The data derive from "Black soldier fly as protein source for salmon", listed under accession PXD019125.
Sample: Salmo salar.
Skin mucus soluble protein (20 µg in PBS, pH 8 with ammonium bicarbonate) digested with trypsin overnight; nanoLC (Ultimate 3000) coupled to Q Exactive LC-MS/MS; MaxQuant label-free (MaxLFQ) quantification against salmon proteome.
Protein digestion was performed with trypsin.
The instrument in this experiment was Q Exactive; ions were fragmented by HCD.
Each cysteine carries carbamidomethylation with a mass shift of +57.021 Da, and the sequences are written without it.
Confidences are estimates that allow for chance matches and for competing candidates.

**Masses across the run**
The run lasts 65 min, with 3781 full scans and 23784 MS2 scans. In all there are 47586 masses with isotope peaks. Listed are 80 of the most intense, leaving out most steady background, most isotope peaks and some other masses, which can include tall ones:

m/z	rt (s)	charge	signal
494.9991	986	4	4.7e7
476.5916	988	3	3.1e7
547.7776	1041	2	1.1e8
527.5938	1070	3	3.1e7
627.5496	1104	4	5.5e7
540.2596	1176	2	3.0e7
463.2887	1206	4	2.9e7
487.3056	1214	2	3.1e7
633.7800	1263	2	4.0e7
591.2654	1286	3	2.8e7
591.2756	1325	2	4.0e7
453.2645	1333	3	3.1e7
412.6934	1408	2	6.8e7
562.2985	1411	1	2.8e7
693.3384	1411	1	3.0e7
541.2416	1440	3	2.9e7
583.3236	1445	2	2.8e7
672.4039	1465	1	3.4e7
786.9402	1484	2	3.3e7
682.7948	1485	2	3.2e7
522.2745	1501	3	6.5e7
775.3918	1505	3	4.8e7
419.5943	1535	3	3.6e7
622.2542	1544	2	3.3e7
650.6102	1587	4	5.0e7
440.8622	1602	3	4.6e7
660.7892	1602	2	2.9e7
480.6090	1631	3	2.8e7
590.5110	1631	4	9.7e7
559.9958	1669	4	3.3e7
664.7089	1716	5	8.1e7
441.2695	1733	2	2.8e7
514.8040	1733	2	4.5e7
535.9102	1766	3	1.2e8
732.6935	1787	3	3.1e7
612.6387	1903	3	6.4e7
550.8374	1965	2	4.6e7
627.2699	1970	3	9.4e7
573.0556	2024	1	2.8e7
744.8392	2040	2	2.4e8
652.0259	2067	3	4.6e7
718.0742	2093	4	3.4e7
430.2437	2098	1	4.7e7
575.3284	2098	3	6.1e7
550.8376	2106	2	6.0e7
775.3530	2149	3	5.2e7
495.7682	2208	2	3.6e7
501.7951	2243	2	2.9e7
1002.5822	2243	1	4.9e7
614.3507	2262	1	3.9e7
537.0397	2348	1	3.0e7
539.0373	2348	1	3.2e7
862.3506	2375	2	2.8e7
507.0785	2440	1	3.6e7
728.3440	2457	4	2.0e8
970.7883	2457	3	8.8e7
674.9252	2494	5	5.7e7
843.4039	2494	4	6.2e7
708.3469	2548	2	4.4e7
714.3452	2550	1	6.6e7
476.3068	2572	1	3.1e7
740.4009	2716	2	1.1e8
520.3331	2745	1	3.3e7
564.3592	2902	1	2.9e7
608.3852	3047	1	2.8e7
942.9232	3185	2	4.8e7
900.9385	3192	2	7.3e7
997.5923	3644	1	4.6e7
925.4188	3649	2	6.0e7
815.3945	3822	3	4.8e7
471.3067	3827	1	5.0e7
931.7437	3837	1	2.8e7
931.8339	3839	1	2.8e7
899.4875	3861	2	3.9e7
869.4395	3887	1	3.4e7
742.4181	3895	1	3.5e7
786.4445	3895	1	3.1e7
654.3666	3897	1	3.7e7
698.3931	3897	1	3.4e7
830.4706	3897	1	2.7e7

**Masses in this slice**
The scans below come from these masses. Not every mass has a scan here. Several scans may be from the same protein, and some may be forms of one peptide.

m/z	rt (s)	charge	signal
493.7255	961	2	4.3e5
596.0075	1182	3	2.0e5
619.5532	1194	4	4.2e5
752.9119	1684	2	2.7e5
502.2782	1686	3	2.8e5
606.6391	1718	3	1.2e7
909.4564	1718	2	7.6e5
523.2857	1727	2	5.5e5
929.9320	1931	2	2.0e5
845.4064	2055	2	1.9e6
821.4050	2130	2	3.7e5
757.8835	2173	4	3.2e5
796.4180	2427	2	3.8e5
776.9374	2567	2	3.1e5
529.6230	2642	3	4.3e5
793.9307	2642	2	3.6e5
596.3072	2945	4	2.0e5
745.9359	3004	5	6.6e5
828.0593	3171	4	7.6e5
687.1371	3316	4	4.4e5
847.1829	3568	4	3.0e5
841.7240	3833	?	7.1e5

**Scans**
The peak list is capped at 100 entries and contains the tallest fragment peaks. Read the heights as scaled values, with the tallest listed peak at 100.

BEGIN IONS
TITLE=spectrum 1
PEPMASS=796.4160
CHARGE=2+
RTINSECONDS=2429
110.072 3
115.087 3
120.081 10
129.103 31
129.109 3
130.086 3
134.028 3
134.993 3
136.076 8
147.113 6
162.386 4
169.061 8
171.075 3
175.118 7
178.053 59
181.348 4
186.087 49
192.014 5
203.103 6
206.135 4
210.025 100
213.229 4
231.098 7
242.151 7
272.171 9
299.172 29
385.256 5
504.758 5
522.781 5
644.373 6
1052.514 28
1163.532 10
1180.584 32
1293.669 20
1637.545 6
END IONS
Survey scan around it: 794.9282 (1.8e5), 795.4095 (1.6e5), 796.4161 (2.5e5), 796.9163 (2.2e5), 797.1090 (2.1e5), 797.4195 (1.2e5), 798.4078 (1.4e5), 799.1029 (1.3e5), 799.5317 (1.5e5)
What it could be:
1) GQIIQCTFSATLPR (prob. 99%)
Peak labels: 120.081 -> immonium F, 169.061 -> b2-NH3, 175.118 -> y1, 186.087 -> b2, 242.151 -> int(QI), 272.171 -> y2, 299.172 -> b3, 385.256 -> y3, 644.373 -> y6, 1052.514 -> y9, 1163.532 -> y10-NH3, 1180.584 -> y10, 1293.669 -> y11

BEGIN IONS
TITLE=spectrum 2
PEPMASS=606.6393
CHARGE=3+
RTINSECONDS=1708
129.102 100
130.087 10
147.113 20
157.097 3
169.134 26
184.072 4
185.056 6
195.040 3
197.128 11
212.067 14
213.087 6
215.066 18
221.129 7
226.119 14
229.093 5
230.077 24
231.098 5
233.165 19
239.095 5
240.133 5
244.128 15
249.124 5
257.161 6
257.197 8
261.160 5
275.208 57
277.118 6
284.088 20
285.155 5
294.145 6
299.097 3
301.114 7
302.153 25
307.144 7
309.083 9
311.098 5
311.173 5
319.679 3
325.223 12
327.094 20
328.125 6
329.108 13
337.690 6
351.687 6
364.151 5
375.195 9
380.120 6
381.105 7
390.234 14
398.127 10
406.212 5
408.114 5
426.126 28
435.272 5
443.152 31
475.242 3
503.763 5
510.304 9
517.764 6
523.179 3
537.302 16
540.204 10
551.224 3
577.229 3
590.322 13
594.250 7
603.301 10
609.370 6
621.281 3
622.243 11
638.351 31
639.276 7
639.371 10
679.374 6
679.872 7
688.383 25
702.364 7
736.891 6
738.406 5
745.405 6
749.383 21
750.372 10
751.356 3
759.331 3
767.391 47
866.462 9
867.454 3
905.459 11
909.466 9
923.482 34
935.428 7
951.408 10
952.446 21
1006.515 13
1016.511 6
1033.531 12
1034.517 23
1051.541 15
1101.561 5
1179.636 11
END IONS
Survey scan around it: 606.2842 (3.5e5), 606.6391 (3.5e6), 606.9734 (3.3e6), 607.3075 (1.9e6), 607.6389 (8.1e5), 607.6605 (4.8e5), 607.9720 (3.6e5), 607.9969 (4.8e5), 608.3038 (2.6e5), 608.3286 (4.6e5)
What it could be:
1) (ac)-GDNNPVKQGVETFDKK (prob. 99%)
Peak labels: 129.102 -> y1-H2O, 130.087 -> y1-NH3, 147.113 -> y1, 157.097 -> int(GV), 169.134 -> int(PV-CO), 197.128 -> int(PV), 213.087 -> int(ET-H2O), 215.066 -> b2, 221.129 -> int(TF-CO), 229.093 -> int(NN), 230.077 -> int(DN), 231.098 -> int(ET), 244.128 -> int(DK), 249.124 -> int(TF), 257.161 -> int(KQ), 257.197 -> y2-H2O, 275.208 -> y2, 285.155 -> int(QGV), 301.114 -> a3, 311.098 -> b3-H2O, 311.173 -> int(NPV), 319.679 -> y5 2+, 325.223 -> int(PVK), 329.108 -> b3, 364.151 -> int(TFD), 375.195 -> y6-H2O 2+, 390.234 -> y3, 426.126 -> b4-NH3, 443.152 -> b4, 510.304 -> int(PVKQG), 517.764 -> y9-NH3 2+, 523.179 -> b5-NH3, 537.302 -> y4, 540.204 -> b5, 590.322 -> y10 2+, 609.370 -> int(PVKQGV), 622.243 -> b6-NH3, 638.351 -> y5, 639.276 -> b6, 679.374 -> y12-H2O 2+, 679.872 -> y12-NH3 2+, 688.383 -> y12 2+, 736.891 -> y13-NH3 2+, 745.405 -> y13 2+, 749.383 -> y6-H2O, 750.372 -> y6-NH3, 767.391 -> y6, 866.462 -> y7, 923.482 -> y8, 935.428 -> b9-NH3, 952.446 -> b9, 1033.531 -> y9-H2O, 1034.517 -> y9-NH3, 1051.541 -> y9, 1179.636 -> y10

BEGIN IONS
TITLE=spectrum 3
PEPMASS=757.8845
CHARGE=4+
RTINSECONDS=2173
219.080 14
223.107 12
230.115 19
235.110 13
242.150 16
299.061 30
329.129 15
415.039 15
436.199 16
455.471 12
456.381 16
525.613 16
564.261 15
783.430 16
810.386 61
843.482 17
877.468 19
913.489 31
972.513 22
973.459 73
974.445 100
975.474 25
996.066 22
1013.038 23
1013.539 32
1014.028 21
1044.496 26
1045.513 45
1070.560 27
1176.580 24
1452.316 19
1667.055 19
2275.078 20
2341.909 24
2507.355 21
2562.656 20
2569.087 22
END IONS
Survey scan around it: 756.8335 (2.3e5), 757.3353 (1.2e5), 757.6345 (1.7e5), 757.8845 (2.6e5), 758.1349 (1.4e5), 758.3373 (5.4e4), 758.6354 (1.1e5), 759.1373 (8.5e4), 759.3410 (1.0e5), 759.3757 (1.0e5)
What it could be:
1) ALQCSVTQDSLASTHSQLKELQEQVAR with an M+1 precursor (prob. 60%)
Peak labels: 783.430 -> y13 2+, 843.482 -> y7, 877.468 -> y15 2+, 972.513 -> y8, 1013.038 -> y18 2+, 1013.539 -> y18 2+ 13C, 1070.560 -> y19 2+, 1176.580 -> y21-NH3 2+

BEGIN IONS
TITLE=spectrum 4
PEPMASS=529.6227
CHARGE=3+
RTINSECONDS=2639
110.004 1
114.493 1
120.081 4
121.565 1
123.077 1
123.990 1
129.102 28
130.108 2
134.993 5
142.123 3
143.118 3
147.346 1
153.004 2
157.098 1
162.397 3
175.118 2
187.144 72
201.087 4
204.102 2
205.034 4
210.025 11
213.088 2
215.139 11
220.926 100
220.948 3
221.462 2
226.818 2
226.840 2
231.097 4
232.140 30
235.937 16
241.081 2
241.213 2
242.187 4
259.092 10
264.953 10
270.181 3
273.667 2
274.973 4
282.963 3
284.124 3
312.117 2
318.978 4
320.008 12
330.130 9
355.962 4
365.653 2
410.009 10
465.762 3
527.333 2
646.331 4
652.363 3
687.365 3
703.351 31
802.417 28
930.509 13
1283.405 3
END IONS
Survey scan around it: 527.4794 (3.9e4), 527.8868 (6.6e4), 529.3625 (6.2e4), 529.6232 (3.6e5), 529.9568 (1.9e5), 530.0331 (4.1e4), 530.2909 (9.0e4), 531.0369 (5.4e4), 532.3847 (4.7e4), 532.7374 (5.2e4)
What it could be:
1) TIEEALKVGWLDGR (prob. 99%)
Peak labels: 175.118 -> y1, 187.144 -> a2, 215.139 -> b2, 232.140 -> y2, 312.117 -> int(EEA-H2O), 330.130 -> int(EEA), 465.762 -> y8 2+, 646.331 -> y5, 703.351 -> y6, 802.417 -> y7, 930.509 -> y8

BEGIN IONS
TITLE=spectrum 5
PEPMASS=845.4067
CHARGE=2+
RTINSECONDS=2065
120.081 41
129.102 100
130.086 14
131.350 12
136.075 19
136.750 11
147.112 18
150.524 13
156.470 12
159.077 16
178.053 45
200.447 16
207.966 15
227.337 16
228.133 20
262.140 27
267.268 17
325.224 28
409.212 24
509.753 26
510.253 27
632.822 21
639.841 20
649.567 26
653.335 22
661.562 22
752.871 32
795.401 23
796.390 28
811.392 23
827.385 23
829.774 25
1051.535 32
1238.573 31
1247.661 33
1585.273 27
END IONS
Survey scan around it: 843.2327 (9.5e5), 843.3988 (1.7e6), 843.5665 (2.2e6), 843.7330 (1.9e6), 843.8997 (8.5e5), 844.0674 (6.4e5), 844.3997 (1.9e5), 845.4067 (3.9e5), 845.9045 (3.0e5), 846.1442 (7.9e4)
Against scan 2, the neutral mass is about 128.10 Da lighter. Recurring here: that scan's y1. Shifted by that mass: scan 2's y3 to 262.140 (y2 here), y4 to 409.212 (y3 here), y5 to 510.253 (y4 here), y8 to 795.401 (y7 here).
What it could be:
1) (ac)-GDNNPVKQGVETFDK (prob. 99%)
Peak labels: 120.081 -> immonium F, 129.102 -> y1-H2O, 130.086 -> y1-NH3, 147.112 -> y1, 262.140 -> y2, 325.224 -> int(PVK), 409.212 -> y3, 510.253 -> y4, 795.401 -> y7, 1051.535 -> b10, 1247.661 -> y11

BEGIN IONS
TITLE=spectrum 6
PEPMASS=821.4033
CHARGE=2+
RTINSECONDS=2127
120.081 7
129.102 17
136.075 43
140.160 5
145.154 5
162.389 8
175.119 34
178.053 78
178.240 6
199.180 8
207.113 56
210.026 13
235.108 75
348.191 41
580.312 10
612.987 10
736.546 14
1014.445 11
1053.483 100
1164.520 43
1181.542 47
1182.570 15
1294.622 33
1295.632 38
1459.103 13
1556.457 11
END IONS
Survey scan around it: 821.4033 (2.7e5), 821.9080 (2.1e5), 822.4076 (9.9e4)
What it could be:
1) AYILQGQCQEYLR (prob. 99%)
Peak labels: 136.075 -> immonium Y, 175.119 -> y1, 207.113 -> a2, 235.108 -> b2, 348.191 -> b3, 580.312 -> y4, 1053.483 -> y8, 1164.520 -> y9-NH3, 1181.542 -> y9, 1294.622 -> y10, 1295.632 -> y10 13C

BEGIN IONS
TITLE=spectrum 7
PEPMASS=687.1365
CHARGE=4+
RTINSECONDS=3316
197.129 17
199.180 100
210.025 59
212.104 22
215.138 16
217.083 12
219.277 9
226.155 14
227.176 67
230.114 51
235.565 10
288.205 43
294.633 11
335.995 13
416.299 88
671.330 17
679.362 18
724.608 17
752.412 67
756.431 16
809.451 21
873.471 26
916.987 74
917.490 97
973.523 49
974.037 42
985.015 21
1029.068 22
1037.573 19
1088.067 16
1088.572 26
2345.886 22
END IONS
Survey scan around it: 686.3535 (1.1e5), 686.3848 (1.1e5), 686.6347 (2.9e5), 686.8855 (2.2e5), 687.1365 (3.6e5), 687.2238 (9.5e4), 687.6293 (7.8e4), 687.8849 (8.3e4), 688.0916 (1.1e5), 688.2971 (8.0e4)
What it could be:
1) LLITQTQLSELTSVRDTLEADLRK with an M+2 precursor (prob. 90%)
Peak labels: 197.129 -> int(IT-H2O), 199.180 -> a2, 212.104 -> int(TQ-H2O), 215.138 -> int(IT), 217.083 -> int(SE), 227.176 -> b2, 230.114 -> int(TQ), 416.299 -> y3, 752.412 -> y13 2+, 873.471 -> y15 2+, 916.987 -> y16 2+, 917.490 -> y16 2+ 13C, 973.523 -> y17 2+, 1037.573 -> y18 2+, 1088.067 -> y19 2+, 1088.572 -> y19 2+ 13C

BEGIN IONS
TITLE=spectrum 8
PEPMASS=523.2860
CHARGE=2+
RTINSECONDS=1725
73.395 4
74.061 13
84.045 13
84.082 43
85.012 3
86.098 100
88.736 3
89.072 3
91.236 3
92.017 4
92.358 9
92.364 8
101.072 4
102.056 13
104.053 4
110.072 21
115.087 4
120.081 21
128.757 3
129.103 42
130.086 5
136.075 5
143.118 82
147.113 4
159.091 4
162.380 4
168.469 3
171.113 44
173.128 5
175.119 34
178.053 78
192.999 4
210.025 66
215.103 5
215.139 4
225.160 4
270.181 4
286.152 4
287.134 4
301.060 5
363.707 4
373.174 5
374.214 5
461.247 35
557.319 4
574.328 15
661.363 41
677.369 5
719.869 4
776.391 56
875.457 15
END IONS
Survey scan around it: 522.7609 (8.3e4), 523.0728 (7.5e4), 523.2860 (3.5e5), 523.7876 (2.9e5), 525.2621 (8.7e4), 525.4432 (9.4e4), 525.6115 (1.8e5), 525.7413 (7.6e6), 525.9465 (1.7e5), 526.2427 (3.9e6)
What it could be:
1) GLVDSISAQR (prob. 99%)
Peak labels: 84.045 -> immonium Q-NH3, 86.098 -> immonium L/I, 101.072 -> immonium Q, 143.118 -> a2, 171.113 -> b2, 175.119 -> y1, 215.103 -> int(VD), 270.181 -> b3, 286.152 -> y2-NH3, 287.134 -> int(SAQ), 374.214 -> y3, 461.247 -> y4, 574.328 -> y5, 661.363 -> y6, 776.391 -> y7, 875.457 -> y8

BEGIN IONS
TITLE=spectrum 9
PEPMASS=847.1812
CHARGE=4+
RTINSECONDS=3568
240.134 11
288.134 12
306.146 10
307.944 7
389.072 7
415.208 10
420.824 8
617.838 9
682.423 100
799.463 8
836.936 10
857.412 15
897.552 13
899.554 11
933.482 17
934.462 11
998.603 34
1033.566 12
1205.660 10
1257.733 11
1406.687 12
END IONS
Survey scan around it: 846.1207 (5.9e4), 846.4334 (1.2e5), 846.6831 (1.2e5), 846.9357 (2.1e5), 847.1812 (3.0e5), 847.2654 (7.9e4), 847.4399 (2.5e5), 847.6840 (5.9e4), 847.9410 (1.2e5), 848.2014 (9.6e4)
What it could be:
1) AFSMIIEKLEEDISSSMTNSTATSKPPVTLR with an M+2 precursor (prob. 30%)
2) AFSMIIEKLEEDISSSMTN(deam)STATSKPPVTLR with an M+1 precursor (prob. 30%)
Peak labels for the leading candidate: 288.134 -> b3-H2O, 306.146 -> b3, 682.423 -> y6, 836.936 -> y16-H2O 2+, 897.552 -> y8, 998.603 -> y9, 1033.566 -> b9, 1257.733 -> y12, 1406.687 -> b12

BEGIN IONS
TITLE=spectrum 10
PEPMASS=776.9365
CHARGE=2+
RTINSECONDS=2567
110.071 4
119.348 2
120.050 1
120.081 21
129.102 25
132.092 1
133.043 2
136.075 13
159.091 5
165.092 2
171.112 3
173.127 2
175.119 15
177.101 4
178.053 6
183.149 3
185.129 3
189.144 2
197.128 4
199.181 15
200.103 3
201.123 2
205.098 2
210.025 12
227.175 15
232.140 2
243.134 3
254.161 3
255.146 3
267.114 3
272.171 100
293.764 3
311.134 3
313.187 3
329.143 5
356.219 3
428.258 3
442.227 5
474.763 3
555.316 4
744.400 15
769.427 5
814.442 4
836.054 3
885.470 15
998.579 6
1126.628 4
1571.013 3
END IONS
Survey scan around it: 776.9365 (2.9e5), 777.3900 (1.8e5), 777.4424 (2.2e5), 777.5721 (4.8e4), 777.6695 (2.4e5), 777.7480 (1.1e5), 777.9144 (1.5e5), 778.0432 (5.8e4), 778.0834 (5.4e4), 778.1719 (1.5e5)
What it could be:
1) LLEAQIASGGIIDPR (prob. 99%)
Peak labels: 171.112 -> int(GI), 175.119 -> y1, 185.129 -> int(IA), 199.181 -> a2, 200.103 -> int(AQ), 227.175 -> b2, 243.134 -> int(LE), 254.161 -> y2-H2O, 255.146 -> y2-NH3, 272.171 -> y2, 311.134 -> int(EAQ-H2O), 313.187 -> int(AQI), 329.143 -> int(EAQ), 356.219 -> b3, 442.227 -> int(LEAQ), 555.316 -> b5, 814.442 -> y8, 885.470 -> y9, 998.579 -> y10, 1126.628 -> y11

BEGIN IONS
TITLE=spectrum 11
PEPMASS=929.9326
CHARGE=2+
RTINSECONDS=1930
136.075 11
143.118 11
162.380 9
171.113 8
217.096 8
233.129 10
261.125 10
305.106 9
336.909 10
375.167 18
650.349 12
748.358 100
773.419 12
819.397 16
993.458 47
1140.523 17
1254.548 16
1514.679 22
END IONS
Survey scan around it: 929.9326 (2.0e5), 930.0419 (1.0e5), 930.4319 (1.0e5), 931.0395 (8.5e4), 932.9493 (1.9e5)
What it could be:
1) GISSPYNFSSAPGSTSGSR (prob. 90%)
Peak labels: 136.075 -> immonium Y, 143.118 -> a2, 171.113 -> b2, 233.129 -> int(PY-CO), 261.125 -> int(PY), 375.167 -> int(PYN), 748.358 -> y8, 819.397 -> y9, 993.458 -> y11, 1140.523 -> y12, 1254.548 -> y13, 1514.679 -> y15

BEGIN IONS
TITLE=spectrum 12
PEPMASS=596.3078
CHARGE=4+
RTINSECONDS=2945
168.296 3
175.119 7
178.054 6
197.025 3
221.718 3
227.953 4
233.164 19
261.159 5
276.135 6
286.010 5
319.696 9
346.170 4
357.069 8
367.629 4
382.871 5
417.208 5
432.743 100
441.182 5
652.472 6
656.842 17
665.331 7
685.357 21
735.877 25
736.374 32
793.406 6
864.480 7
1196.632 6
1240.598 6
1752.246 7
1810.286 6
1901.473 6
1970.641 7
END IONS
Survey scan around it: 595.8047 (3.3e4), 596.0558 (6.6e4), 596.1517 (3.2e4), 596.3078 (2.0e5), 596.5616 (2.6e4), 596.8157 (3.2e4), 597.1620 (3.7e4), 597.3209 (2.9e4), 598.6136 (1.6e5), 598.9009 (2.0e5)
What it could be:
1) FLEFQFVTGGLYDPELGHRR with an M+1 precursor (prob. 90%)
Peak labels: 175.119 -> y1, 233.164 -> a2, 261.159 -> b2, 276.135 -> int(FQ), 319.696 -> y5 2+, 432.743 -> y7 2+, 656.842 -> y11 2+, 665.331 -> b5, 685.357 -> y12 2+, 735.877 -> y13 2+, 736.374 -> b19 3+, 864.480 -> y7

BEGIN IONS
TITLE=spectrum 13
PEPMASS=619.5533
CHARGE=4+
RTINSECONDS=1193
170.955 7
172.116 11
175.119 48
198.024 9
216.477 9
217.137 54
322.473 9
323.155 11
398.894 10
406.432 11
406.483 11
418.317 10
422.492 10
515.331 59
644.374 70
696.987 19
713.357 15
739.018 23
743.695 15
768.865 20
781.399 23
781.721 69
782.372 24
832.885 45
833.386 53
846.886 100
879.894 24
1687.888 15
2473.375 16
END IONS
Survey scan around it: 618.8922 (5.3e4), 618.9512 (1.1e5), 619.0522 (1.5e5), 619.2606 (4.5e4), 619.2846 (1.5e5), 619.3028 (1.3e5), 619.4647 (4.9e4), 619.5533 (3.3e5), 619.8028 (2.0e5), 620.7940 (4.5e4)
What it could be:
1) MLAEERYREQQEEHEQVLR with an M+2 precursor (prob. 90%)
Peak labels: 175.119 -> y1, 217.137 -> a2, 515.331 -> y4, 644.374 -> y5, 743.695 -> y17 3+, 782.372 -> b12 2+, 846.886 -> b13 2+

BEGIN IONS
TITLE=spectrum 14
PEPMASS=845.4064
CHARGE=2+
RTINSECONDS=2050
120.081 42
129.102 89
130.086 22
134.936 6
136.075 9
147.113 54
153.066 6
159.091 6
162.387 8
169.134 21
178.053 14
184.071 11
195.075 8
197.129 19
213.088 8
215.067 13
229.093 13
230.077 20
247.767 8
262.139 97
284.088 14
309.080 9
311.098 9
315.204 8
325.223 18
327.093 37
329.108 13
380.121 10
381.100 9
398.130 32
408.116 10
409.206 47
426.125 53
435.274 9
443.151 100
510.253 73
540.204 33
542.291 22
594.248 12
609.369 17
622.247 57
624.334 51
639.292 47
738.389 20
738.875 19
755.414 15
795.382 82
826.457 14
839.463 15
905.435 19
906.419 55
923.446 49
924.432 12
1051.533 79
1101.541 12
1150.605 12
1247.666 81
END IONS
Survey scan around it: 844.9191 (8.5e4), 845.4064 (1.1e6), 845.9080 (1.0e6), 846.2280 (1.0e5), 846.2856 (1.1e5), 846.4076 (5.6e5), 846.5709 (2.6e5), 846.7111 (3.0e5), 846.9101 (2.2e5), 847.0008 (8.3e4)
The same precursor as scan 5 and at about the same time. Shared peaks include scan 5's y1, y2, y3, y4 and y11.
What it could be:
1) (ac)-GDNNPVKQGVETFDK (prob. 99%)
Peak labels: 120.081 -> immonium F, 129.102 -> y1-H2O, 130.086 -> y1-NH3, 147.113 -> y1, 169.134 -> int(PV-CO), 197.129 -> int(PV), 215.067 -> b2, 229.093 -> int(NN), 230.077 -> int(DN), 262.139 -> y2, 311.098 -> b3-H2O, 325.223 -> int(PVK), 329.108 -> b3, 409.206 -> y3, 426.125 -> b4-NH3, 443.151 -> b4, 510.253 -> y4, 540.204 -> b5, 609.369 -> int(PVKQGV), 622.247 -> b6-NH3, 624.334 -> y11 2+, 639.292 -> y5, 795.382 -> y7, 905.435 -> y8-H2O, 906.419 -> y8-NH3, 923.446 -> y8, 1150.605 -> y10, 1247.666 -> y11

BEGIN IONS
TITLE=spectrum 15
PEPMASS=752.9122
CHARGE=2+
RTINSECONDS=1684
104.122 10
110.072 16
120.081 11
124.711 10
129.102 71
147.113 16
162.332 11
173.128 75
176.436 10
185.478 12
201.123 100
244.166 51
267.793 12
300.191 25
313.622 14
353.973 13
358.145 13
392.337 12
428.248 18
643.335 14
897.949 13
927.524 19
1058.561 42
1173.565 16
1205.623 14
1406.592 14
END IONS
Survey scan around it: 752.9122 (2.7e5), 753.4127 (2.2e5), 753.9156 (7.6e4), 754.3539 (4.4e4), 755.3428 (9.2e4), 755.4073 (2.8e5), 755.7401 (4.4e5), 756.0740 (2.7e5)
What it could be:
1) SIVFMGKVTNPSPK (prob. 99%)
Peak labels: 120.081 -> immonium F, 129.102 -> y1-H2O, 147.113 -> y1, 173.128 -> a2, 201.123 -> b2, 244.166 -> y2, 300.191 -> b3, 428.248 -> y4, 643.335 -> y6, 927.524 -> y9, 1058.561 -> y10, 1205.623 -> y11

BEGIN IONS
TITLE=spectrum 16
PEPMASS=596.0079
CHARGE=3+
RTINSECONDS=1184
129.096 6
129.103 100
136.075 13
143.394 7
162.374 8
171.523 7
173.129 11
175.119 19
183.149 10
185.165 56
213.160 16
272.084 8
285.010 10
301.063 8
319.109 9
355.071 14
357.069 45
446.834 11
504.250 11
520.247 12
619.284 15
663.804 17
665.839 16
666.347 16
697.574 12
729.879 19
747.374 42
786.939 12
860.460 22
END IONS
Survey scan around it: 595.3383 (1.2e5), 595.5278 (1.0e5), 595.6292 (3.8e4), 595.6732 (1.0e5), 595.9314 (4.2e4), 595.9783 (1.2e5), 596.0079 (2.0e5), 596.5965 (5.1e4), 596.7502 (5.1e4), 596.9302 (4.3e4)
What it could be:
1) VILKGNEGILKDNSQR with an M+2 precursor (prob. 99%)
Peak labels: 175.119 -> y1, 185.165 -> a2, 213.160 -> b2, 504.250 -> y4, 619.284 -> y5, 665.839 -> y12 2+, 666.347 -> y12 2+ 13C, 747.374 -> y6, 860.460 -> y7

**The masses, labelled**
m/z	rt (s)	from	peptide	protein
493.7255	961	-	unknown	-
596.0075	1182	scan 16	VILKGNEGILKDNSQR with an M+2 precursor	Desmoplakin isoform X1 (A0A1S3KJC2)
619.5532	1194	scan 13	MLAEERYREQQEEHEQVLR with an M+2 precursor	Desmoplakin isoform X1 (A0A1S3KJC2)
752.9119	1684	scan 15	SIVFMGKVTNPSPK	Alpha-1-antitrypsin homolog (A0A1S3SAE4)
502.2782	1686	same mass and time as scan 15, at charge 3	SIVFMGKVTNPSPK	Alpha-1-antitrypsin homolog (A0A1S3SAE4)
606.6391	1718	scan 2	(ac)-GDNNPVKQGVETFDKK	TYBA
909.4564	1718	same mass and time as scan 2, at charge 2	(ac)-GDNNPVKQGVETFDKK	TYBA
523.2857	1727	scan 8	GLVDSISAQR	Desmoplakin isoform X1 (A0A1S3KJC2)
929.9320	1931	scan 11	GISSPYNFSSAPGSTSGSR	Desmoplakin isoform X1 (A0A1S3KJC2)
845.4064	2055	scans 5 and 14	(ac)-GDNNPVKQGVETFDK	TYBA
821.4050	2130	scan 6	AYILQGQCQEYLR	Desmoplakin isoform X1 (A0A1S3KJC2)
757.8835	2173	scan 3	ALQCSVTQDSLASTHSQLKELQEQVAR with an M+1 precursor (uncertain)	Desmoplakin isoform X1 (A0A1S3KJC2), if the peptide is right
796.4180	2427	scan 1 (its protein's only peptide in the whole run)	GQIIQCTFSATLPR	mRNA decay activator protein ZFP36L3 (A0A1S3SEI4) (rests on one peptide)
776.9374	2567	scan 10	LLEAQIASGGIIDPR	Desmoplakin isoform X1 (A0A1S3KJC2)
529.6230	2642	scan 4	TIEEALKVGWLDGR	Desmoplakin isoform X1 (A0A1S3KJC2)
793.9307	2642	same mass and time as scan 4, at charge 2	TIEEALKVGWLDGR	Desmoplakin isoform X1 (A0A1S3KJC2)
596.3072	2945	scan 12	FLEFQFVTGGLYDPELGHRR with an M+1 precursor	Desmoplakin isoform X1 (A0A1S3KJC2)
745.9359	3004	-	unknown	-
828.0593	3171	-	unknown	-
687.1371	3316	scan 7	LLITQTQLSELTSVRDTLEADLRK with an M+2 precursor	Desmoplakin isoform X1 (A0A1S3KJC2)
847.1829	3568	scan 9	AFSMIIEKLEEDISSSMTNSTATSKPPVTLR with an M+2 precursor (only a guess)	Poly(RC)-binding protein 2 isoform X1 (A0A1S3P1B5), if the peptide is right
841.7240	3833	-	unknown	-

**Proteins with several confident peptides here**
- Scans 2, 5 and 14: 2 peptides of Thymosin beta (TYBA, B5X5D9). These scans cover residues 2-17 of its 47 residues.
- Scans 4, 6, 7, 8, 10, 11, 12, 13 and 16: 9 peptides of Desmoplakin isoform X1 (LOC106560365, A0A1S3KJC2). These scans cover residues 75-87, 468-483, 1145-1163, 1780-1803, 2228-2242, 2571-2580, 2657-2690 and 2743-2761 of its 2803 residues. Scan 3 may belong here too.